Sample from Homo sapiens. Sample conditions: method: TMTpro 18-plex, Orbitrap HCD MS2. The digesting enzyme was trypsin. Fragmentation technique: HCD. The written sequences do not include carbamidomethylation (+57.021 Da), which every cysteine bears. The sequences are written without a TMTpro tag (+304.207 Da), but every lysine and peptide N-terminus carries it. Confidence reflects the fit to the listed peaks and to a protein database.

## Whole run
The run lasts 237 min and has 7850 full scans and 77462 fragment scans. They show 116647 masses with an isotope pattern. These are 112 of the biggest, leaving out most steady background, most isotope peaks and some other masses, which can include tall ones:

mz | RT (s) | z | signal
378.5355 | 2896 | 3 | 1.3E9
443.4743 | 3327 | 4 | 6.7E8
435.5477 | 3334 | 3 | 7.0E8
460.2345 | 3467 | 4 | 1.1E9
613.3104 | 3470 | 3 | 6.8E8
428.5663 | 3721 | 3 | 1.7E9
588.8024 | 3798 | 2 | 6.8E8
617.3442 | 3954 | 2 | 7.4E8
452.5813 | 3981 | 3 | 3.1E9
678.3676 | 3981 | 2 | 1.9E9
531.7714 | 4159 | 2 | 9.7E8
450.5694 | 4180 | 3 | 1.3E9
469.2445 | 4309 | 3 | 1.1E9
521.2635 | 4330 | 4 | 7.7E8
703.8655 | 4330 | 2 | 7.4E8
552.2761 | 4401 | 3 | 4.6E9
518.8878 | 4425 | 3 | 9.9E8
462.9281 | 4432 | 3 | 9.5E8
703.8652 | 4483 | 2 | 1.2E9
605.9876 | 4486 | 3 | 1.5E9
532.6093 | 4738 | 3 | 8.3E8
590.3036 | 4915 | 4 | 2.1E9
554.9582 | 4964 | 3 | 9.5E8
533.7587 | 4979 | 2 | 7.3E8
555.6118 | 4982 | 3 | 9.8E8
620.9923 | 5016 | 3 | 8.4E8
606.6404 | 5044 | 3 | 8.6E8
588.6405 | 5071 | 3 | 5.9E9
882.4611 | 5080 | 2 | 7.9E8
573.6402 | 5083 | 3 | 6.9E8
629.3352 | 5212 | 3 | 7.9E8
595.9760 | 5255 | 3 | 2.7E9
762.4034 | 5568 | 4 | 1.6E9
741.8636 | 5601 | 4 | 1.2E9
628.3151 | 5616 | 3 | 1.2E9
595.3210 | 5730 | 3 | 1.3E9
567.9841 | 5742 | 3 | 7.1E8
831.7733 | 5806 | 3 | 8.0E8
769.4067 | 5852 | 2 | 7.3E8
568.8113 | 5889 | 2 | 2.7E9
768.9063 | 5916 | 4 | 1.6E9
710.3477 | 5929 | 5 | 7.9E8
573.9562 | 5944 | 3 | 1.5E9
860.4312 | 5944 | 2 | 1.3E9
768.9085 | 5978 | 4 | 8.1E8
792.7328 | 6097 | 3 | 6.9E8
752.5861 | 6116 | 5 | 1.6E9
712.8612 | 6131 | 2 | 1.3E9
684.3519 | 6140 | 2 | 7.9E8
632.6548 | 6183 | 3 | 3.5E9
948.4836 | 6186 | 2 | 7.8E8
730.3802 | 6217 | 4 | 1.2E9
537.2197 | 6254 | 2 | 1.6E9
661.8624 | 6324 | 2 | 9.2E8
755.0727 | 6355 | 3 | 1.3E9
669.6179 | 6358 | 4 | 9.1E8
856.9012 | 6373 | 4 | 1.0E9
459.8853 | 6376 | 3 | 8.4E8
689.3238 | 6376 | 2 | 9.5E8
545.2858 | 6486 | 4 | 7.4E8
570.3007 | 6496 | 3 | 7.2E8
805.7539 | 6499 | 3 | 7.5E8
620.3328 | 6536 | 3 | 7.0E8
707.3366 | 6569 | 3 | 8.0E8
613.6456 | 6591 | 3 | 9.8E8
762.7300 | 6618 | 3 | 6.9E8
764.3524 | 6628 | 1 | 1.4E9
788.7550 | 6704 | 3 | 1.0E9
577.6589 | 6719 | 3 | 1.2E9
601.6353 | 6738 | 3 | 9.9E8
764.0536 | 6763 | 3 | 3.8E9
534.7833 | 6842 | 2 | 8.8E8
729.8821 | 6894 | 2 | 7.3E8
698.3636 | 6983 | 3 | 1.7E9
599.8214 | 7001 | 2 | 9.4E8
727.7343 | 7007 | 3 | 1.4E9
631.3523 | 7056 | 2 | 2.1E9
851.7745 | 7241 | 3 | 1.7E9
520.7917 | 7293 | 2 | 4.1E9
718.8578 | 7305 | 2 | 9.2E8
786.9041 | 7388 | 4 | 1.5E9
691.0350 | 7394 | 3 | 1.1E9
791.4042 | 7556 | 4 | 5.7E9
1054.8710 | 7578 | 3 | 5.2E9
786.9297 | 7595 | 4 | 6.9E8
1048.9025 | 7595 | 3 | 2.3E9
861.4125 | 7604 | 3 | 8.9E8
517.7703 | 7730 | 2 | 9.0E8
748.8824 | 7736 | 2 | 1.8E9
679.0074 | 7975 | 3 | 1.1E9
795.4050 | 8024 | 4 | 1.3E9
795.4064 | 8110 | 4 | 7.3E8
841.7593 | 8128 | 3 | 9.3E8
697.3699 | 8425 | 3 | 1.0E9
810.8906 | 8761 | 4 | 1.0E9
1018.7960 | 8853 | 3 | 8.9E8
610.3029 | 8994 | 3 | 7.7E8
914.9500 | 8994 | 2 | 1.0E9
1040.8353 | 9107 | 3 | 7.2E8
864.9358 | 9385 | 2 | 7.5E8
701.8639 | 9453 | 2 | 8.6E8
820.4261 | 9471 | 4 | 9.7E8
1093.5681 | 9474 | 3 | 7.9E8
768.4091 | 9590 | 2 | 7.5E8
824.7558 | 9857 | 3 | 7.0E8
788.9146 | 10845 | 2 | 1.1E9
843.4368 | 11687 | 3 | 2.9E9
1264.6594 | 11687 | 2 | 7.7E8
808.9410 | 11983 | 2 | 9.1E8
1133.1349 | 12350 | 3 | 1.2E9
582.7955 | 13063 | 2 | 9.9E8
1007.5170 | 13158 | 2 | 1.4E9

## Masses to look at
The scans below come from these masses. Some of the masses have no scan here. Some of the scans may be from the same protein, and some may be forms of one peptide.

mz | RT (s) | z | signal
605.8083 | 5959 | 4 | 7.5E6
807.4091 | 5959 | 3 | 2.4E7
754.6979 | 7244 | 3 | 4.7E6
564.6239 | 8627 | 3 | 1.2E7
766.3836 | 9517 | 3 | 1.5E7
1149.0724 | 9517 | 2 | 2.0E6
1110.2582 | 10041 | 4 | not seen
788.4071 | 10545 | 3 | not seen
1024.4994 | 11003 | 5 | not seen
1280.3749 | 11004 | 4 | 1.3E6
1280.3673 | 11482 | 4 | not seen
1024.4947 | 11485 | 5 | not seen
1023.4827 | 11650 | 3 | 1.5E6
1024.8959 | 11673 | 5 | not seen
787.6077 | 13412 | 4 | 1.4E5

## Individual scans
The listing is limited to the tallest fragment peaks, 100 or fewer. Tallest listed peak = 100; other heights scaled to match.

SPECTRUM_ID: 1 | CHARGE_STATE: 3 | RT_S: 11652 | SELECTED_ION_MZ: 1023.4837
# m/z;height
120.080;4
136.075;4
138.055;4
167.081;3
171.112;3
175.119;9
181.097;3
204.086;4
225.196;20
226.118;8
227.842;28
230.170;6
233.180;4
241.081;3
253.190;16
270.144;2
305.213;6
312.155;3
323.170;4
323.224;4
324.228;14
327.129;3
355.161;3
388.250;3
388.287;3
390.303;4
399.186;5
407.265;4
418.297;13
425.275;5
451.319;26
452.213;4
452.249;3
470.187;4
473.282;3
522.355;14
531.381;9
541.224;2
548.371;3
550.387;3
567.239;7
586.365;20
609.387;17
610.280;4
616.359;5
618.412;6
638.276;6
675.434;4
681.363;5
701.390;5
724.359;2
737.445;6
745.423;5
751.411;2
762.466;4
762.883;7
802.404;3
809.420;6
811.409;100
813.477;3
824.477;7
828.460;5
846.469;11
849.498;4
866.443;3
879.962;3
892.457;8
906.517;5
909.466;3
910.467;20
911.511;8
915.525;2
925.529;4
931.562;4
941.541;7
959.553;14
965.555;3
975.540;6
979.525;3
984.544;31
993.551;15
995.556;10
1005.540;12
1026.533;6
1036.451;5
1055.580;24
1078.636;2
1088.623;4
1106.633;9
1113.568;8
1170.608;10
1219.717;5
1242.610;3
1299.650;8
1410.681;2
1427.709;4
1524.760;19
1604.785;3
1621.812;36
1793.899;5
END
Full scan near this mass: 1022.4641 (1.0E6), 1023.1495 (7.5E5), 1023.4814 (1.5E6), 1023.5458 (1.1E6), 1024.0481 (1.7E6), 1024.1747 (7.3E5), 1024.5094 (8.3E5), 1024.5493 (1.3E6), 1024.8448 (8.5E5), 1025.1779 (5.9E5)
Interpreted peaks: y1 = 451.319; y2 = 522.355; y3 = 609.387; y4 = 737.445; y5 = 824.477; y6 = 911.511; y7 = 1026.533; y8 = 1113.568; y9 = 1242.610; b1 = 418.297; b2 = 531.381; b3 = 618.412; b4 = 675.434; b5 = 762.466; b6 = 849.498; b7 = 906.517; b8 = 993.551; b9 = 1106.633; b10 = 1219.717; b8-H2O = 975.540; b9-H2O = 1088.623; a1 = 390.303; a8 = 965.555; a9 = 1078.636; tag ion = 305.213
Proposed peptide: IISGSSGSLLSS(ph)GS(ph)QESDSSQSAK as its M+1 isotope, probability 0.35; or IISGSSGSLLS(ph)S(ph)GSQESDSSQSAK as its M+1 isotope, probability 0.30; or IISGSSGSLLS(ph)SGS(ph)QESDSSQSAK as its M+1 isotope, probability 0.30

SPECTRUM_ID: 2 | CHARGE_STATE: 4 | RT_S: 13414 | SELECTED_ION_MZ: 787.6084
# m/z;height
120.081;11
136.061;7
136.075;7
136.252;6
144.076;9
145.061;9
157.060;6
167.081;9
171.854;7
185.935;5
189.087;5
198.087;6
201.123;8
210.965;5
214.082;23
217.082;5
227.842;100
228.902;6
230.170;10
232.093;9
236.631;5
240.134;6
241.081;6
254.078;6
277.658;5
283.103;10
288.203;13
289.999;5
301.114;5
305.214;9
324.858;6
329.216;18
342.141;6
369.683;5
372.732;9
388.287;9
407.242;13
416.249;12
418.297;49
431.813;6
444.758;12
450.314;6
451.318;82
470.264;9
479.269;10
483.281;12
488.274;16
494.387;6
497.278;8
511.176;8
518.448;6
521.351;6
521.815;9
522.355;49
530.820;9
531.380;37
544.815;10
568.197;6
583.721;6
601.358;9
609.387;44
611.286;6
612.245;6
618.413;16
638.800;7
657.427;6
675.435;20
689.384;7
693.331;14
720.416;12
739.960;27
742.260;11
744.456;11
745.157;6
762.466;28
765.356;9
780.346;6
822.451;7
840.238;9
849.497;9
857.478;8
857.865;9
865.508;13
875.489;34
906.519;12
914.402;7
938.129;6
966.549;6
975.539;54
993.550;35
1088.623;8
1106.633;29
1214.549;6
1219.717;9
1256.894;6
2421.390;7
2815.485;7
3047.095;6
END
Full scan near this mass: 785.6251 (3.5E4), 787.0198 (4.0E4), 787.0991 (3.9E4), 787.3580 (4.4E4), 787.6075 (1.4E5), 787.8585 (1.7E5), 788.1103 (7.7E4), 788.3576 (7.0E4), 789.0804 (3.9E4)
Interpreted peaks: y1 = 451.318; y2 = 522.355; y3 = 609.387; b1 = 418.297; b2 = 531.380; b3 = 618.413; b4 = 675.435; b5 = 762.466; b6 = 849.497; b7 = 906.519; b8 = 993.550; b9 = 1106.633; b10 = 1219.717; y4-NH3 = 720.416; b4-H2O = 657.427; b5-H2O = 744.456; b8-H2O = 975.539; b9-H2O = 1088.623; SGS-H2O internal = 214.082; SGS internal = 232.093; tag ion = 305.214
Proposed peptide: IISGSSGSLLS(ph)S(ph)GS(ph)QESDSSQSAK, probability 0.20; or IISGSSGSLLSS(ph)GS(ph)QES(ph)DSSQSAK, probability 0.15; or IISGSSGSLLS(ph)SGS(ph)QES(ph)DSSQSAK, probability 0.15; or IISGSSGSLLS(ph)S(ph)GSQES(ph)DSSQSAK, probability 0.10

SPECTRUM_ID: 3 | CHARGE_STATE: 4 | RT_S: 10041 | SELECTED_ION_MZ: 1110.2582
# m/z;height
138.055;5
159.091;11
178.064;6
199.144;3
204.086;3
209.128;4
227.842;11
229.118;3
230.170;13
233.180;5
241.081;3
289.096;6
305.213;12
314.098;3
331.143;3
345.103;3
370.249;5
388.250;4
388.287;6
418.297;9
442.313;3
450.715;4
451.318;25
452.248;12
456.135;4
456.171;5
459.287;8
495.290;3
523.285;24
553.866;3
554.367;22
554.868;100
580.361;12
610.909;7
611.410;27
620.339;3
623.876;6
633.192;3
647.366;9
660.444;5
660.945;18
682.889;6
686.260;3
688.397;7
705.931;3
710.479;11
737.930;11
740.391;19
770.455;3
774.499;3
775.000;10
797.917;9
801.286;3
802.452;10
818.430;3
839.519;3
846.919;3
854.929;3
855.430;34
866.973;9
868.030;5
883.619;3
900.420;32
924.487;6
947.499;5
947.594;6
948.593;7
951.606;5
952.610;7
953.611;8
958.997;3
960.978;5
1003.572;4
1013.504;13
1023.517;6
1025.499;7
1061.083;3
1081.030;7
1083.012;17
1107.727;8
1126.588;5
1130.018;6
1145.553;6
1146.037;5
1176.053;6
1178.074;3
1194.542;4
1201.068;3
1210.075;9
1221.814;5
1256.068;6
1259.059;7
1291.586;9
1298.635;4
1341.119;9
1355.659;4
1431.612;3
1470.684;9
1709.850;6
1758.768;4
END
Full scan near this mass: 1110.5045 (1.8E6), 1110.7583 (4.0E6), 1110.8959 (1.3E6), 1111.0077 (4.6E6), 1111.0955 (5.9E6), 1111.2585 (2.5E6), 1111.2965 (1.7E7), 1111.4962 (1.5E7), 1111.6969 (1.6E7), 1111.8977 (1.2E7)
Interpreted peaks: y1 = 451.318; y2 = 580.361; y3 = 740.391; y4 = 900.420; y4++ = 450.715; y5 = 1013.504; y6 = 1126.588; y8 = 1298.635; y9 = 1355.659; b1 = 418.297; b4 = 647.366; b6 = 818.430; b8++ = 682.889; b10++ = 797.917; b11 = 1709.850; b11++ = 855.430; b13++ = 960.978; b14++ = 1025.499; b15++ = 1083.012; b16++ = 1176.053; b17++ = 1256.068; b18++ = 1291.586; b19++ = 1341.119; b11-NH3++ = 846.919; CAV internal = 331.143; DPNE internal = 456.171; immonium W = 159.091; tag ion = 305.213
Proposed peptide: IGGDGNNKDDDPNEDWCAVCQNGGDLLCCEK, probability 0.99

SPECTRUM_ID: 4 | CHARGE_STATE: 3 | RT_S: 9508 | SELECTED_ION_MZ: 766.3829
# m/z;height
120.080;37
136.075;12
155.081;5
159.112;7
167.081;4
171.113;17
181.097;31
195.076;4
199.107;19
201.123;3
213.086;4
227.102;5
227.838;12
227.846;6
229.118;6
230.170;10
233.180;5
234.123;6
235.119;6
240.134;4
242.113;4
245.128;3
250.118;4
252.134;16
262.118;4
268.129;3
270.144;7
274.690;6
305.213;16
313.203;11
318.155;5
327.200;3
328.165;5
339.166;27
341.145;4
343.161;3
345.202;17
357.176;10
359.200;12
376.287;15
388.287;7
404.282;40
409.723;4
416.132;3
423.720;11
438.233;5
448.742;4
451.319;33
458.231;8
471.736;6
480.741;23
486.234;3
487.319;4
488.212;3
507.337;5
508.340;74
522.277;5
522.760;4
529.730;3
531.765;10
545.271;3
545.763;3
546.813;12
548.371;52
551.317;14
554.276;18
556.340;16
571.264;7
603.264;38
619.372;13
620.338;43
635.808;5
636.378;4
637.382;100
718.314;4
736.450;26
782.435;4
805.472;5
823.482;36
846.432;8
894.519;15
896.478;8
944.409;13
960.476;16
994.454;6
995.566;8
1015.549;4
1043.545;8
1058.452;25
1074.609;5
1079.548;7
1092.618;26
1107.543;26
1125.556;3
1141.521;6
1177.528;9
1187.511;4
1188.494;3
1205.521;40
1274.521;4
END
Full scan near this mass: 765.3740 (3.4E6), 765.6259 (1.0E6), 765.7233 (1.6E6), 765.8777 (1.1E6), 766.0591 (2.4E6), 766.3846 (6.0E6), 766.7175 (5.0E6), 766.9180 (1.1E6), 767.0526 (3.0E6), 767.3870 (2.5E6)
Interpreted peaks: y1 = 451.319; y2 = 508.340; y3 = 637.382; y4 = 736.450; y5 = 823.482; y6 = 894.519; y7 = 995.566; y8 = 1092.618; y8++ = 546.813; b1 = 404.282; b2 = 551.317; b3 = 718.314; b5 = 944.409; b6 = 1058.452; b7 = 1205.521; y3-H2O = 619.372; y5-H2O = 805.472; y8-H2O = 1074.609; b2-CH4SO = 487.319; b5-H3PO4 = 846.432; b6-H3PO4 = 960.476; b6-CH4SO = 994.454; b7-H3PO4 = 1107.543; b7-CH4SO = 1141.521; b7-H2O = 1187.511; b7-NH3 = 1188.494; a1 = 376.287; a7 = 1177.528; PT-CO internal = 171.113; PT-H2O internal = 181.097; PT internal = 199.107; VE-CO internal = 201.123; PE internal = 227.102; VE internal = 229.118; NF-CO internal = 234.123; FP internal = 245.128; PTA-H2O internal = 252.134; NF internal = 262.118; PTA internal = 270.144; PEN internal = 341.145; PTAS internal = 357.176; PENF internal = 488.212; immonium F = 120.080; tag ion = 305.213
Proposed peptide: VM(ox)S(ph)PENFPTASVEGK, probability 0.99

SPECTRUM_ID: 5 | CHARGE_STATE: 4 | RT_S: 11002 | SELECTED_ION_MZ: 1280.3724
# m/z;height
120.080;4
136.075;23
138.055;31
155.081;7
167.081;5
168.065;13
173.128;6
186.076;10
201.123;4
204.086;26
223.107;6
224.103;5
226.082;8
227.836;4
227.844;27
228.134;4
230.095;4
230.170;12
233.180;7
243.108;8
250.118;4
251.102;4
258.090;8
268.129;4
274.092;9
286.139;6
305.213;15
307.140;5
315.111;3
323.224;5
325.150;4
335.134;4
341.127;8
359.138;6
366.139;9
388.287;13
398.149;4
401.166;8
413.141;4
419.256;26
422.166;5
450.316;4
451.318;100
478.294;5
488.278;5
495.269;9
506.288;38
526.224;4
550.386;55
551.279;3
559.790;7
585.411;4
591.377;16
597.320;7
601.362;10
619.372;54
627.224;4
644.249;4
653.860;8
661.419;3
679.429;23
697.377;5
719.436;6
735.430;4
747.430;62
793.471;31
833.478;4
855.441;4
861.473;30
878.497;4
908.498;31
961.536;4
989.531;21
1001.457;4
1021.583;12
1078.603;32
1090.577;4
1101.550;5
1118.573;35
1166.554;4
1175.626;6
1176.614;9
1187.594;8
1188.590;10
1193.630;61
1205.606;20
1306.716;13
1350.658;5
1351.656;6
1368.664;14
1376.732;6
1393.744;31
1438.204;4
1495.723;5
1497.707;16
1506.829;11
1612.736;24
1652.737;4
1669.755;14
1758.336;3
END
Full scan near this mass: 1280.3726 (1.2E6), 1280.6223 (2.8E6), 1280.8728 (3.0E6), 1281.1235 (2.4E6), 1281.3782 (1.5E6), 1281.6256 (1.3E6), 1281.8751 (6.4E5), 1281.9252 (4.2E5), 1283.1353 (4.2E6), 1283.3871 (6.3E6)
Interpreted peaks: y1 = 451.318; y2 = 550.386; y3 = 679.429; y4 = 793.471; y5 = 908.498; y6 = 1021.583; y7 = 1078.603; y8 = 1193.630; y8++ = 597.320; y9 = 1306.716; y9++ = 653.860; y10 = 1393.744; y10++ = 697.377; y11 = 1506.829; b1 = 419.256; b2 = 506.288; b3 = 619.372; b4 = 747.430; b5 = 861.473; b6 = 989.531; b7 = 1118.573; b8 = 1205.606; b9 = 1368.664; b10 = 1497.707; b11 = 1612.736; b12 = 1669.755; b20++ = 1438.204; y3-H2O = 661.419; y8-H2O = 1175.626; y8-NH3 = 1176.614; b2-H2O = 488.278; b3-H2O = 601.362; b7-NH3 = 1101.550; b8-H2O = 1187.594; b9-H2O = 1350.658; b12-NH3 = 1652.737; a2 = 478.294; a3 = 591.377; a4 = 719.436; a5 = 833.478; a6 = 961.536; a7 = 1090.577; GP internal = 155.081; SI-CO internal = 173.128; SI internal = 201.123; SY-CO internal = 223.107; NL internal = 228.134; PC-CO internal = 230.095; QN internal = 243.108; SY internal = 251.102; PC internal = 258.090; LDG internal = 286.139; GPC internal = 315.111; PCT-H2O internal = 341.127; PCT internal = 359.138; DGLD internal = 401.166; TSNK internal = 735.430; immonium Y = 136.075; tag ion = 305.213; b8-H2O iso1 = 1188.590; b9-H2O iso1 = 1351.656
Proposed peptide: NSIQNQESYEDGPCTITSNKNS(ph)DNNLLSLDGLDNEVK, probability 0.60; or NSIQNQESYEDGPCTITS(ph)NKNSDNNLLSLDGLDNEVK, probability 0.15; or NSIQNQESYEDGPCT(ph)ITSNKNSDNNLLSLDGLDNEVK, probability 0.10; or NSIQNQESYEDGPCTIT(ph)SNKNSDNNLLSLDGLDNEVK, probability 0.10

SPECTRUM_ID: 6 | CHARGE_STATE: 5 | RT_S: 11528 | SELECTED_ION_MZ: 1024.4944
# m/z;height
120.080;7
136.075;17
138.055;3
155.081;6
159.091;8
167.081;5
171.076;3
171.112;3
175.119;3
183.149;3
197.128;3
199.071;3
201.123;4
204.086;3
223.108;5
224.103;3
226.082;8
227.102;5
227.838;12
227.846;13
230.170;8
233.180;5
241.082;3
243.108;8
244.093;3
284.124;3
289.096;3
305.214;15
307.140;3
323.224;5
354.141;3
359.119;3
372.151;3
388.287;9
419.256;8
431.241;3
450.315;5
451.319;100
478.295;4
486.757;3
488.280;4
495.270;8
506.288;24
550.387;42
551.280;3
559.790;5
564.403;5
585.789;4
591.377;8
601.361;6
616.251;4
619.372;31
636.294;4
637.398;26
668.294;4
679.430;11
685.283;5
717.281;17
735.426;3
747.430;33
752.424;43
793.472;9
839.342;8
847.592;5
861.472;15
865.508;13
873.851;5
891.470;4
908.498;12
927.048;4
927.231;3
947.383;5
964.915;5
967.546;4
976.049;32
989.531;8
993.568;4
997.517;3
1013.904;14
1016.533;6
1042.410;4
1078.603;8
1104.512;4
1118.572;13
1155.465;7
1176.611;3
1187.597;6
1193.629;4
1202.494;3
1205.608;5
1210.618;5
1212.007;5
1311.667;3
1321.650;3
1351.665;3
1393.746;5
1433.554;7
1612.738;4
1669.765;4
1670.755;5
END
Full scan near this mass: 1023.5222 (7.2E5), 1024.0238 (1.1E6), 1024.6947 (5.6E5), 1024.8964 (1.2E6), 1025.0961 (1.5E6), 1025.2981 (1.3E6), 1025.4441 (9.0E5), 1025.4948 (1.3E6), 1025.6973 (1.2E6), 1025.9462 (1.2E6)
Interpreted peaks: y1 = 451.319; y2 = 550.387; y3 = 679.430; y4 = 793.472; y5 = 908.498; y7 = 1078.603; y8 = 1193.629; y10 = 1393.746; b1 = 419.256; b2 = 506.288; b3 = 619.372; b4 = 747.430; b5 = 861.472; b6 = 989.531; b7 = 1118.572; b8 = 1205.608; b11 = 1612.738; b12 = 1669.765; y5-NH3 = 891.470; y8-NH3 = 1176.611; y16-H3PO4++ = 1016.533; b2-H2O = 488.280; b3-H2O = 601.361; b8-H2O = 1187.597; a2 = 478.295; a3 = 591.377; GP internal = 155.081; GL internal = 171.112; SI internal = 201.123; NE-H2O internal = 226.082; QN internal = 243.108; NE internal = 244.093; NQE-H2O internal = 354.141; DNE internal = 359.119; NQE internal = 372.151; TSNK internal = 735.426; immonium Y = 136.075; tag ion = 305.214; b12 iso1 = 1670.755
Proposed peptide: NSIQNQESYEDGPCTITSNKNS(ph)DNNLLSLDGLDNEVK, probability 0.35; or NSIQNQESYEDGPCTITS(ph)NKNSDNNLLSLDGLDNEVK, probability 0.30; or NSIQNQESYEDGPCT(ph)ITSNKNSDNNLLSLDGLDNEVK, probability 0.15; or NSIQNQESYEDGPCTIT(ph)SNKNSDNNLLSLDGLDNEVK, probability 0.15

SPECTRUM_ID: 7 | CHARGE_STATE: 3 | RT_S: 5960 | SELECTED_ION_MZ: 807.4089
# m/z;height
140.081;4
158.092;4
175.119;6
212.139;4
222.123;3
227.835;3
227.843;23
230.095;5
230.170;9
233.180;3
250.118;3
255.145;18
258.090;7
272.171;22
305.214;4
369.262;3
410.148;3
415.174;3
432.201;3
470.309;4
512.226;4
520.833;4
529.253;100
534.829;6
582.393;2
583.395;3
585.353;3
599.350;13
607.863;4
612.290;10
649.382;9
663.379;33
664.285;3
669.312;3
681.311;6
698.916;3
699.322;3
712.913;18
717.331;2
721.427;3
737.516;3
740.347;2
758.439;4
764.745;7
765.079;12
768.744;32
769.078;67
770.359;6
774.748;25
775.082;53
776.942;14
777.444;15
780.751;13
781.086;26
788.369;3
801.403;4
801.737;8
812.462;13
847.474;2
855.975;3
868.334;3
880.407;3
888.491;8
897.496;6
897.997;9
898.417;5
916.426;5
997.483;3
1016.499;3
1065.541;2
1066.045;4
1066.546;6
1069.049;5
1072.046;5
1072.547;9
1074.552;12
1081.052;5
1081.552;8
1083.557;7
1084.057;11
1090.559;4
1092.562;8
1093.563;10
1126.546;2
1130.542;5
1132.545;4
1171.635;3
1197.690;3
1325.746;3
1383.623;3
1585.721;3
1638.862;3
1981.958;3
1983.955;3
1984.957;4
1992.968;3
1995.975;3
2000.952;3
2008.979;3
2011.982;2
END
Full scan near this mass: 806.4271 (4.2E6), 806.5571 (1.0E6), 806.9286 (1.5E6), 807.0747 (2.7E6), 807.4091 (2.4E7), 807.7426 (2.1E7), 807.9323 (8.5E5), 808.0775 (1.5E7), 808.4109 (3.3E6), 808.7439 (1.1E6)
Interpreted peaks: y1 = 175.119; y2 = 272.171; y3 = 432.201; y4 = 529.253; y7 = 868.334; b1 = 737.516; b1++ = 369.262; b3++ = 470.309; b4++ = 534.829; b5 = 1197.690; b5++ = 599.350; b6 = 1325.746; b6++ = 663.379; b7++ = 712.913; b8++ = 776.942; b9++ = 812.462; b10++ = 855.975; y1-NH3 = 158.092; y2-NH3 = 255.145; y3-NH3 = 415.174; y4-NH3 = 512.226; y5-H3PO4 = 612.290; y6-H3PO4 = 699.322; y7-H3PO4 = 770.359; y8-H3PO4 = 898.417; y9-H3PO4 = 997.483; y12-H3PO4 = 1383.623; y14-H3PO4 = 1585.721; b11-H3PO4++ = 897.496; prec-H3PO4+++ = 774.748; prec-H2O+++ = 801.403; prec-NH3+++ = 801.737; PC-CO internal = 230.095; PC internal = 258.090; tag ion = 305.214; prec-H3PO4+++ iso1 = 775.082; b8++ iso1 = 777.444; b11-H3PO4++ iso1 = 897.997
Proposed peptide: KTTEEQVQAST(ph)PCPR, probability 0.98

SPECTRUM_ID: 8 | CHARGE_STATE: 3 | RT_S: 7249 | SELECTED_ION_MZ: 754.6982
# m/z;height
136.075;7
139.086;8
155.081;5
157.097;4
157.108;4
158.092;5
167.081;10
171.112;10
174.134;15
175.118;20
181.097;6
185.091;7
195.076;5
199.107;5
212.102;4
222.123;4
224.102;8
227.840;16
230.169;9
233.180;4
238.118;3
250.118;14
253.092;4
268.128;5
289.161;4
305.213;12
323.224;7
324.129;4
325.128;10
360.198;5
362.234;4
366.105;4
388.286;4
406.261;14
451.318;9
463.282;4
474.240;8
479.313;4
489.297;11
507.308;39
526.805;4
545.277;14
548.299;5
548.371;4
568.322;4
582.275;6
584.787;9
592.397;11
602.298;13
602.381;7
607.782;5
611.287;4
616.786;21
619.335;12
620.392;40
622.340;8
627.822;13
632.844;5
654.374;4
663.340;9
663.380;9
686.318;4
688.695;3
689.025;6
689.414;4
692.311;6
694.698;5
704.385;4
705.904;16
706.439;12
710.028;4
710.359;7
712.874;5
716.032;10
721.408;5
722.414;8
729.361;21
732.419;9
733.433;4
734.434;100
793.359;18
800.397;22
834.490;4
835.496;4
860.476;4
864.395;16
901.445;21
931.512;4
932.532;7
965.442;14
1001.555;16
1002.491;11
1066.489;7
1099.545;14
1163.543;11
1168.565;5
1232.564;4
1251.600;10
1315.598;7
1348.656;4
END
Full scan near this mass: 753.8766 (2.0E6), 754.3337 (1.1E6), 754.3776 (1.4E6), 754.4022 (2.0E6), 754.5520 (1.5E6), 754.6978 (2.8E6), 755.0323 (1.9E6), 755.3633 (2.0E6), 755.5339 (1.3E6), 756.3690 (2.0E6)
Interpreted peaks: y1 = 175.118; y2 = 289.161; y3 = 360.198; y4 = 474.240; y5 = 545.277; y6 = 692.311; y7 = 793.359; y8 = 864.395; y9 = 965.442; y10 = 1066.489; y11 = 1163.543; y11++ = 582.275; b1 = 406.261; b2 = 507.308; b3 = 620.392; b4 = 734.434; b6 = 932.532; y1-H2O = 157.108; y1-NH3 = 158.092; y7-CH4SO = 729.361; y8-CH4SO = 800.397; y9-CH4SO = 901.445; y10-CH4SO = 1002.491; y11-CH4SO = 1099.545; y12-H3PO4 = 1232.564; y12-H3PO4++ = 616.786; b2-H2O = 489.297; b3-H2O = 602.381; b7-H3PO4 = 1001.555; a2 = 479.313; a3 = 592.397; a4 = 706.439; PT-CO internal = 171.112; PT-H2O internal = 181.097; PT internal = 199.107; NP internal = 212.102; PTS(ph) internal = 366.105; tag ion = 305.213
Proposed peptide: TTINPTS(ph)PTTATM(ox)ANANR, probability 0.99

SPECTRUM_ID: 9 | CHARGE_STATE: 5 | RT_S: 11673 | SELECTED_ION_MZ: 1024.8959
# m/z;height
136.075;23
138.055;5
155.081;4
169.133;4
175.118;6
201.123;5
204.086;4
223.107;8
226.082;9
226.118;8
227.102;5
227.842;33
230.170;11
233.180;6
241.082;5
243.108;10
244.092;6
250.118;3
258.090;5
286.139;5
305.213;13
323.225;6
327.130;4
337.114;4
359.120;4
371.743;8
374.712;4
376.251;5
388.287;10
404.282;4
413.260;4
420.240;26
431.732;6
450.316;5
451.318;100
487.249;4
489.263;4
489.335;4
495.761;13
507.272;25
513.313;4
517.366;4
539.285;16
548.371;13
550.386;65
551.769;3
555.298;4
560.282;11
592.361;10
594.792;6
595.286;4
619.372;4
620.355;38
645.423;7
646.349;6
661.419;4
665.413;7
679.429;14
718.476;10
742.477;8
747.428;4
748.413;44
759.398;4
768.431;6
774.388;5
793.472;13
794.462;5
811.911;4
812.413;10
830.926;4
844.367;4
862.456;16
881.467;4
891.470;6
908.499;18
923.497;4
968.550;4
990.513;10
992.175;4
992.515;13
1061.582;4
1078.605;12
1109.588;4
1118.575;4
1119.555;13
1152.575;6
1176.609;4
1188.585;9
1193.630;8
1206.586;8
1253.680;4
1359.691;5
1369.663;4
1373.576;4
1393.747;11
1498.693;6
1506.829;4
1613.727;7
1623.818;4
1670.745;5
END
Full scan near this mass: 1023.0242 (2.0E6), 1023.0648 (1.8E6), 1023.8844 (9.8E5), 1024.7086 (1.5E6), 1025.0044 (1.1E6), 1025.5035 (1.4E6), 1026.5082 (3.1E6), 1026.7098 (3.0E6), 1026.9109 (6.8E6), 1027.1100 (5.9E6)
Interpreted peaks: y1 = 451.318; y2 = 550.386; y3 = 679.429; y4 = 793.472; y5 = 908.499; y7 = 1078.605; y8 = 1193.630; y10 = 1393.747; y11 = 1506.829; b1 = 420.240; b2 = 507.272; b3 = 620.355; b4 = 748.413; b5 = 862.456; b6 = 990.513; b7 = 1119.555; y3-H2O = 661.419; y5-NH3 = 891.470; y7-NH3 = 1061.582; y8-NH3 = 1176.609; b2-H2O = 489.263; b8-H3PO4 = 1188.585; a3 = 592.361; GP internal = 155.081; SI internal = 201.123; NE-H2O internal = 226.082; QN internal = 243.108; NE internal = 244.092; PC internal = 258.090; LDG internal = 286.139; DNE internal = 359.120; immonium Y = 136.075; tag ion = 305.213
Proposed peptide: N(deam)SIQNQES(ph)YEDGPCTITSNKNSDNNLLSLDGLDNEVK as its M+1 isotope, probability 0.90

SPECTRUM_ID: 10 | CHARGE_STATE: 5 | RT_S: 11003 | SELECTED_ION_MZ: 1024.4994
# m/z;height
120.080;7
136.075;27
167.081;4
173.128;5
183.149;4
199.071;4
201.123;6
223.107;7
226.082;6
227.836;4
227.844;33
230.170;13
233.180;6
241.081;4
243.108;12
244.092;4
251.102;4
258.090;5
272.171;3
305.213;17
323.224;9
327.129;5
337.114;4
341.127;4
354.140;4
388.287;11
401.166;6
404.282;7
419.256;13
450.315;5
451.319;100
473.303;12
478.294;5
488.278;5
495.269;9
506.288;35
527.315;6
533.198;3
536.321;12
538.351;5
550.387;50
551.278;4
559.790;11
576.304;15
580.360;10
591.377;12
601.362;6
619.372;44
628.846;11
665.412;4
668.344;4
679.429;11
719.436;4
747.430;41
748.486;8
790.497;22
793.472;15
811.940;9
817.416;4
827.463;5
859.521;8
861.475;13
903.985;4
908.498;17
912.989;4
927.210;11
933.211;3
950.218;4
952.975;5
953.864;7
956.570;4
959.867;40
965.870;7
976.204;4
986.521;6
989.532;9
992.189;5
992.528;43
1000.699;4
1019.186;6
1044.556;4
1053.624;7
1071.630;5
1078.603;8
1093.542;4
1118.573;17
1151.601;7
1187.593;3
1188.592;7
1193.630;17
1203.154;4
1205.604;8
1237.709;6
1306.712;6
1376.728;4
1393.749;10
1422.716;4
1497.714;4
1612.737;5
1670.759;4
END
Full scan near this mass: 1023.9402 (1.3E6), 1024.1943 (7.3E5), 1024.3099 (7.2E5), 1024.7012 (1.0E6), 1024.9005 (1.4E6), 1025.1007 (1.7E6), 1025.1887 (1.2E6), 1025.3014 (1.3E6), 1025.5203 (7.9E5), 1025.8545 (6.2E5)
Interpreted peaks: y1 = 451.319; y2 = 550.387; y3 = 679.429; y4 = 793.472; y5 = 908.498; y7 = 1078.603; y8 = 1193.630; y9 = 1306.712; y10 = 1393.749; b1 = 419.256; b2 = 506.288; b3 = 619.372; b4 = 747.430; b5 = 861.475; b6 = 989.532; b7 = 1118.573; b8 = 1205.604; b10 = 1497.714; b11 = 1612.737; y10-NH3 = 1376.728; b2-H2O = 488.278; b3-H2O = 601.362; b8-H2O = 1187.593; a2 = 478.294; a3 = 591.377; a4 = 719.436; SI-CO internal = 173.128; SI internal = 201.123; SY-CO internal = 223.107; NE-H2O internal = 226.082; QN internal = 243.108; NE internal = 244.092; SY internal = 251.102; PC internal = 258.090; DGLD internal = 401.166; immonium Y = 136.075; tag ion = 305.213
Proposed peptide: NSIQNQESYEDGPCTITSNKNS(ph)DNNLLSLDGLDNEVK, probability 0.35; or NSIQNQESYEDGPCTITS(ph)NKNSDNNLLSLDGLDNEVK, probability 0.30; or NSIQNQESYEDGPCT(ph)ITSNKNSDNNLLSLDGLDNEVK, probability 0.15; or NSIQNQESYEDGPCTIT(ph)SNKNSDNNLLSLDGLDNEVK, probability 0.15

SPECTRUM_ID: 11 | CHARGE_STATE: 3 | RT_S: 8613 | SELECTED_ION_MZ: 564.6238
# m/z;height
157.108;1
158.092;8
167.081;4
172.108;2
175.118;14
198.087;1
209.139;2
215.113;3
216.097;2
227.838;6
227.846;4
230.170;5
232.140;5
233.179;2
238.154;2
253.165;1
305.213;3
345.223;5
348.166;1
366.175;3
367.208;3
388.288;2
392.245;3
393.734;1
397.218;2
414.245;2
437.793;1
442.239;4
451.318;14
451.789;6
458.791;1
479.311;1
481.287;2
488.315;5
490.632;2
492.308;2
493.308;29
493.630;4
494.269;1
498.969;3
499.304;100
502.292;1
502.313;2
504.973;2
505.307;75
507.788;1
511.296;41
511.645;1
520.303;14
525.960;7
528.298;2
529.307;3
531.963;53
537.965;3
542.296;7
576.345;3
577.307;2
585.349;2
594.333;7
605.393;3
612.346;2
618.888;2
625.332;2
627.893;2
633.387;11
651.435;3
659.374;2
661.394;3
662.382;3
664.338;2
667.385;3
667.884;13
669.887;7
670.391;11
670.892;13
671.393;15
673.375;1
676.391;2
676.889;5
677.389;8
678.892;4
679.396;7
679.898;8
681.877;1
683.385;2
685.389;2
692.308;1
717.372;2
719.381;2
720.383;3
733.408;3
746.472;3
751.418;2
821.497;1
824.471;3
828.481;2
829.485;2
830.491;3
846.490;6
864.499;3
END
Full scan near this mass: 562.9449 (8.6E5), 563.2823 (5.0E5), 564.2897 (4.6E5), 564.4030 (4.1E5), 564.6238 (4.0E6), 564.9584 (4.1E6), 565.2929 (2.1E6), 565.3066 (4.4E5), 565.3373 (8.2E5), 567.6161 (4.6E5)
Interpreted peaks: y1 = 175.118; y2 = 232.140; y3 = 345.223; b1 = 392.245; b2 = 520.303; b3 = 633.387; b4 = 746.472; b5++ = 451.789; b6++ = 542.296; y1-H2O = 157.108; y1-NH3 = 158.092; y2-NH3 = 215.113; y4-H3PO4 = 414.245; y5-H3PO4 = 511.296; y6-H3PO4 = 692.308; b2-H2O = 502.292; b6-H3PO4++ = 493.308; b8-H3PO4++ = 625.332; b9-H3PO4++ = 681.877; a2 = 492.308; a3 = 605.393; prec-H3PO4+++ = 531.963; tag ion = 305.213
Proposed peptide: SQILRT(ph)PS(ph)LGR, probability 0.99

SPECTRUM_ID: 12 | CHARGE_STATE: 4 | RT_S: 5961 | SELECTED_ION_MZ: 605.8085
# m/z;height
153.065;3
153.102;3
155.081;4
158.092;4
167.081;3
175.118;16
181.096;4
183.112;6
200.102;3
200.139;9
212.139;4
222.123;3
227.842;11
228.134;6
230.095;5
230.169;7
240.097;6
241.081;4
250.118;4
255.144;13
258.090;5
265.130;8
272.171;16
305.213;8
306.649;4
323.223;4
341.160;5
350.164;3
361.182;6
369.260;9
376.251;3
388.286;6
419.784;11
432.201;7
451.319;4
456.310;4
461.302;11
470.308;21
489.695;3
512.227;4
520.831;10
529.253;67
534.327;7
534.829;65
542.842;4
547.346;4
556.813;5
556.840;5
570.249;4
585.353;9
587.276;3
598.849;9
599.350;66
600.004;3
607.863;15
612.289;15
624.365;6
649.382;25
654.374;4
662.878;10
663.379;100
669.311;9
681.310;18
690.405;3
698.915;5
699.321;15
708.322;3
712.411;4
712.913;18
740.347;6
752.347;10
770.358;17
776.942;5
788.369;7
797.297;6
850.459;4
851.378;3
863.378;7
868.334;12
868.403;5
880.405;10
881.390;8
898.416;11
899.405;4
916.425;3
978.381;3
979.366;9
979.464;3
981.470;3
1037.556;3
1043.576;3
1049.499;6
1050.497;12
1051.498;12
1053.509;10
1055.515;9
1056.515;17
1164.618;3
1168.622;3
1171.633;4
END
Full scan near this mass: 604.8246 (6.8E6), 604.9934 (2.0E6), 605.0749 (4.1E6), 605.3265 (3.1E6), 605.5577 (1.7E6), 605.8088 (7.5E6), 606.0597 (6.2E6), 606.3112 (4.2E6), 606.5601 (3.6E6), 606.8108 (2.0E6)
The same neutral mass as scan 7, in a different charge state and at about the same time. Shared peaks include that scan's b6++, b7++, b8++, y1, y2, y3, y4 and y7.
Interpreted peaks: y1 = 175.118; y2 = 272.171; y3 = 432.201; y4 = 529.253; y4++ = 265.130; y6 = 797.297; y7 = 868.334; b1++ = 369.260; b2++ = 419.784; b3++ = 470.308; b4++ = 534.829; b5++ = 599.350; b6++ = 663.379; b7++ = 712.913; b8++ = 776.942; y1-NH3 = 158.092; y2-NH3 = 255.144; y4-NH3 = 512.227; y5-H3PO4 = 612.289; y5-H3PO4++ = 306.649; y6-H3PO4 = 699.321; y6-H3PO4++ = 350.164; y7-H3PO4 = 770.358; y8-H3PO4 = 898.416; y8-H2O = 978.381; y8-NH3 = 979.366; y8-H2O++ = 489.695; b3-H2O++ = 461.302; b6-H2O++ = 654.374; QA internal = 200.102; QV-CO internal = 200.139; QV internal = 228.134; PC-CO internal = 230.095; PC internal = 258.090; tag ion = 305.213
Proposed peptide: KTTEEQVQAST(ph)PCPR, probability 0.99

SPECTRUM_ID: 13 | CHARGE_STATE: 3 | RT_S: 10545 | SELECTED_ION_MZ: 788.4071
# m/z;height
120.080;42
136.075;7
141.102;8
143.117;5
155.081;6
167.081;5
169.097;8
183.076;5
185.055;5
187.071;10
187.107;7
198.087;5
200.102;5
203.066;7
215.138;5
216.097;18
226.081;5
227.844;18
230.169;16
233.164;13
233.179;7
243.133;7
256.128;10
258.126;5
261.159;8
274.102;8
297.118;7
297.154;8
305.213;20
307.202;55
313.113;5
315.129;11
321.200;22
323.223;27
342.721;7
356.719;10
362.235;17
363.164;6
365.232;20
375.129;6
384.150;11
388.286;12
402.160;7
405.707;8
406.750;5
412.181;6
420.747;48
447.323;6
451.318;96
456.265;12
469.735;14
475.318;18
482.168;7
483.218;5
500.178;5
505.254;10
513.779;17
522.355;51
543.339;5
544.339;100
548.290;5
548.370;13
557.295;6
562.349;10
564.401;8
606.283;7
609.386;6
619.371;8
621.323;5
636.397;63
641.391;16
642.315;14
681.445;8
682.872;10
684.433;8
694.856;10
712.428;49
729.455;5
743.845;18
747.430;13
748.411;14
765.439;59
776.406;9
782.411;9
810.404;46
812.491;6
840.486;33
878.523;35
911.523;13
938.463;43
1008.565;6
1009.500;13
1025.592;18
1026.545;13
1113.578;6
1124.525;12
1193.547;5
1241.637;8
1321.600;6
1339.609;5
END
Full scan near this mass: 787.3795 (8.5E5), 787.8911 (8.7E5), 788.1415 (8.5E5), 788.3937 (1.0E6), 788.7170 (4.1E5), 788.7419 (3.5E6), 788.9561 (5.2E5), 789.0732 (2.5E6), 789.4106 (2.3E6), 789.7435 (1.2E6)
Interpreted peaks: -
Proposed peptide: unidentified

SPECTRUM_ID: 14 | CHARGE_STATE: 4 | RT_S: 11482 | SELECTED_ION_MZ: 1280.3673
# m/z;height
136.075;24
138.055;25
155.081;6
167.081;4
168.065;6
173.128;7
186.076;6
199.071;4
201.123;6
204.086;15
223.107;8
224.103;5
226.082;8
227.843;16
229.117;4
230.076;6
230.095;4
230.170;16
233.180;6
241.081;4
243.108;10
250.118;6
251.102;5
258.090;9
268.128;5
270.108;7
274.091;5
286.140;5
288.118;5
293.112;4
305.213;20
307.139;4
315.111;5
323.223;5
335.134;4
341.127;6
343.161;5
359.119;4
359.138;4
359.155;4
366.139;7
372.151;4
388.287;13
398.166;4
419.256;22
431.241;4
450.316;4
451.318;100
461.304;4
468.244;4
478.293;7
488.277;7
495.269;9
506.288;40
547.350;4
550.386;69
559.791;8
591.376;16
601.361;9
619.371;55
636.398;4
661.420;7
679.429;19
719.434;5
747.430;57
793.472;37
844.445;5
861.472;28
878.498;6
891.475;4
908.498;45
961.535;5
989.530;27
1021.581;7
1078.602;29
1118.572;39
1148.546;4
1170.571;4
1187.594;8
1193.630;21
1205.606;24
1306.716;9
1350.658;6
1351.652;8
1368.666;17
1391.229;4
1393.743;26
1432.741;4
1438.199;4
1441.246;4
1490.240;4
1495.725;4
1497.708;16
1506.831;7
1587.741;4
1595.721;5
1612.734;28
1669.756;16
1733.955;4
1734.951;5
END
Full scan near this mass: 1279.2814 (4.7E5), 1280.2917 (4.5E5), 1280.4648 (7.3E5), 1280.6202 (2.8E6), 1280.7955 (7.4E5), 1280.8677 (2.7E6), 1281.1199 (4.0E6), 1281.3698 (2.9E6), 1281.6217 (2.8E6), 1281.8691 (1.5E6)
Interpreted peaks: y1 = 451.318; y2 = 550.386; y3 = 679.429; y4 = 793.472; y5 = 908.498; y6 = 1021.581; y7 = 1078.602; y8 = 1193.630; y9 = 1306.716; y10 = 1393.743; y11 = 1506.831; y13 = 1733.955; b1 = 419.256; b2 = 506.288; b3 = 619.371; b4 = 747.430; b5 = 861.472; b6 = 989.530; b7 = 1118.572; b8 = 1205.606; b9 = 1368.666; b10 = 1497.708; b11 = 1612.734; b12 = 1669.756; b20++ = 1438.199; y3-H2O = 661.420; y5-NH3 = 891.475; b2-H2O = 488.277; b3-H2O = 601.361; b5-NH3 = 844.445; b8-H2O = 1187.594; b9-H2O = 1350.658; b11-NH3 = 1595.721; a2 = 478.293; a3 = 591.376; a4 = 719.434; a6 = 961.535; GP internal = 155.081; SI-CO internal = 173.128; SI internal = 201.123; SY-CO internal = 223.107; LD internal = 229.117; DN internal = 230.076; PC-CO internal = 230.095; QN internal = 243.108; SY internal = 251.102; PC internal = 258.090; DGP internal = 270.108; LDG internal = 286.140; YE internal = 293.112; GPC internal = 315.111; PCT-H2O internal = 341.127; LDN internal = 343.161; DNE internal = 359.119; PCT internal = 359.138; NQE internal = 372.151; NK internal = 547.350; immonium Y = 136.075; tag ion = 305.213; b9-H2O iso1 = 1351.652; y13 iso1 = 1734.951
Proposed peptide: NSIQNQESYEDGPCTITSNKNS(ph)DNNLLSLDGLDNEVK, probability 0.70; or NSIQNQESYEDGPCTITS(ph)NKNSDNNLLSLDGLDNEVK, probability 0.10; or NSIQNQESYEDGPCT(ph)ITSNKNSDNNLLSLDGLDNEVK, probability 0.05; or NSIQNQESYEDGPCTIT(ph)SNKNSDNNLLSLDGLDNEVK, probability 0.05

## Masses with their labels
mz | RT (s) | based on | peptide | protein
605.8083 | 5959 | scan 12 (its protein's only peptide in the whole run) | KTTEEQVQAST(ph)PCPR | BOP1 (rests on one peptide)
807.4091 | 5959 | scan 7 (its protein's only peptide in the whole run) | KTTEEQVQAST(ph)PCPR | BOP1 (rests on one peptide)
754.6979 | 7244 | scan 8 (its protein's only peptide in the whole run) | TTINPTS(ph)PTTATM(ox)ANANR | TRIM33 (rests on one peptide)
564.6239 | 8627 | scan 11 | SQILRT(ph)PS(ph)LGR | FRMD4A
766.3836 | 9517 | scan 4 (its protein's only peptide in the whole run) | VM(ox)S(ph)PENFPTASVEGK | CHD9 (rests on one peptide)
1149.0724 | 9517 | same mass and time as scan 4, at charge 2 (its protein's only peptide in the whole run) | VM(ox)S(ph)PENFPTASVEGK | CHD9 (rests on one peptide)
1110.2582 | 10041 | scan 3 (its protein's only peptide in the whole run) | IGGDGNNKDDDPNEDWCAVCQNGGDLLCCEK | TRIM33 (rests on one peptide)
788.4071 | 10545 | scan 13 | unlabelled | -
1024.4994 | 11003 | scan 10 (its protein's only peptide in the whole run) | NSIQNQESYEDGPCTITSNKNS(ph)DNNLLSLDGLDNEVK (site uncertain) | TRAPPC8 (rests on one peptide)
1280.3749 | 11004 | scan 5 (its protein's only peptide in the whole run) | NSIQNQESYEDGPCTITSNKNS(ph)DNNLLSLDGLDNEVK (site uncertain) | TRAPPC8 (rests on one peptide)
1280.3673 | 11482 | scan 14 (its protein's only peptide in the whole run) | NSIQNQESYEDGPCTITSNKNS(ph)DNNLLSLDGLDNEVK (site uncertain) | TRAPPC8 (rests on one peptide)
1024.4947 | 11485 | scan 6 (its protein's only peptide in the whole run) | NSIQNQESYEDGPCTITSNKNS(ph)DNNLLSLDGLDNEVK (site uncertain) | TRAPPC8 (rests on one peptide)
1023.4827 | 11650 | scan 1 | IISGSSGSLLSS(ph)GS(ph)QESDSSQSAK as its M+1 isotope (site uncertain) | FRMD4A
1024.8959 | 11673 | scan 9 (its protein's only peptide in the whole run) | N(deam)SIQNQES(ph)YEDGPCTITSNKNSDNNLLSLDGLDNEVK as its M+1 isotope | TRAPPC8 (rests on one peptide)
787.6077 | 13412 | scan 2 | IISGSSGSLLS(ph)S(ph)GS(ph)QESDSSQSAK (only a guess) | FRMD4A, if the peptide is right

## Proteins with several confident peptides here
- Scans 1 and 11: 2 peptides of FERM domain-containing protein 4A (FRMD4A, Q9P2Q2). These scans cover residues 361-384 and 901-911 of its 1039 residues. Scan 2 may belong here too.
- Scans 3 and 8: 2 peptides of E3 ubiquitin-protein ligase TRIM33 (TRIM33, Q9UPN9). These scans cover residues 638-655 and 874-904 of its 1127 residues.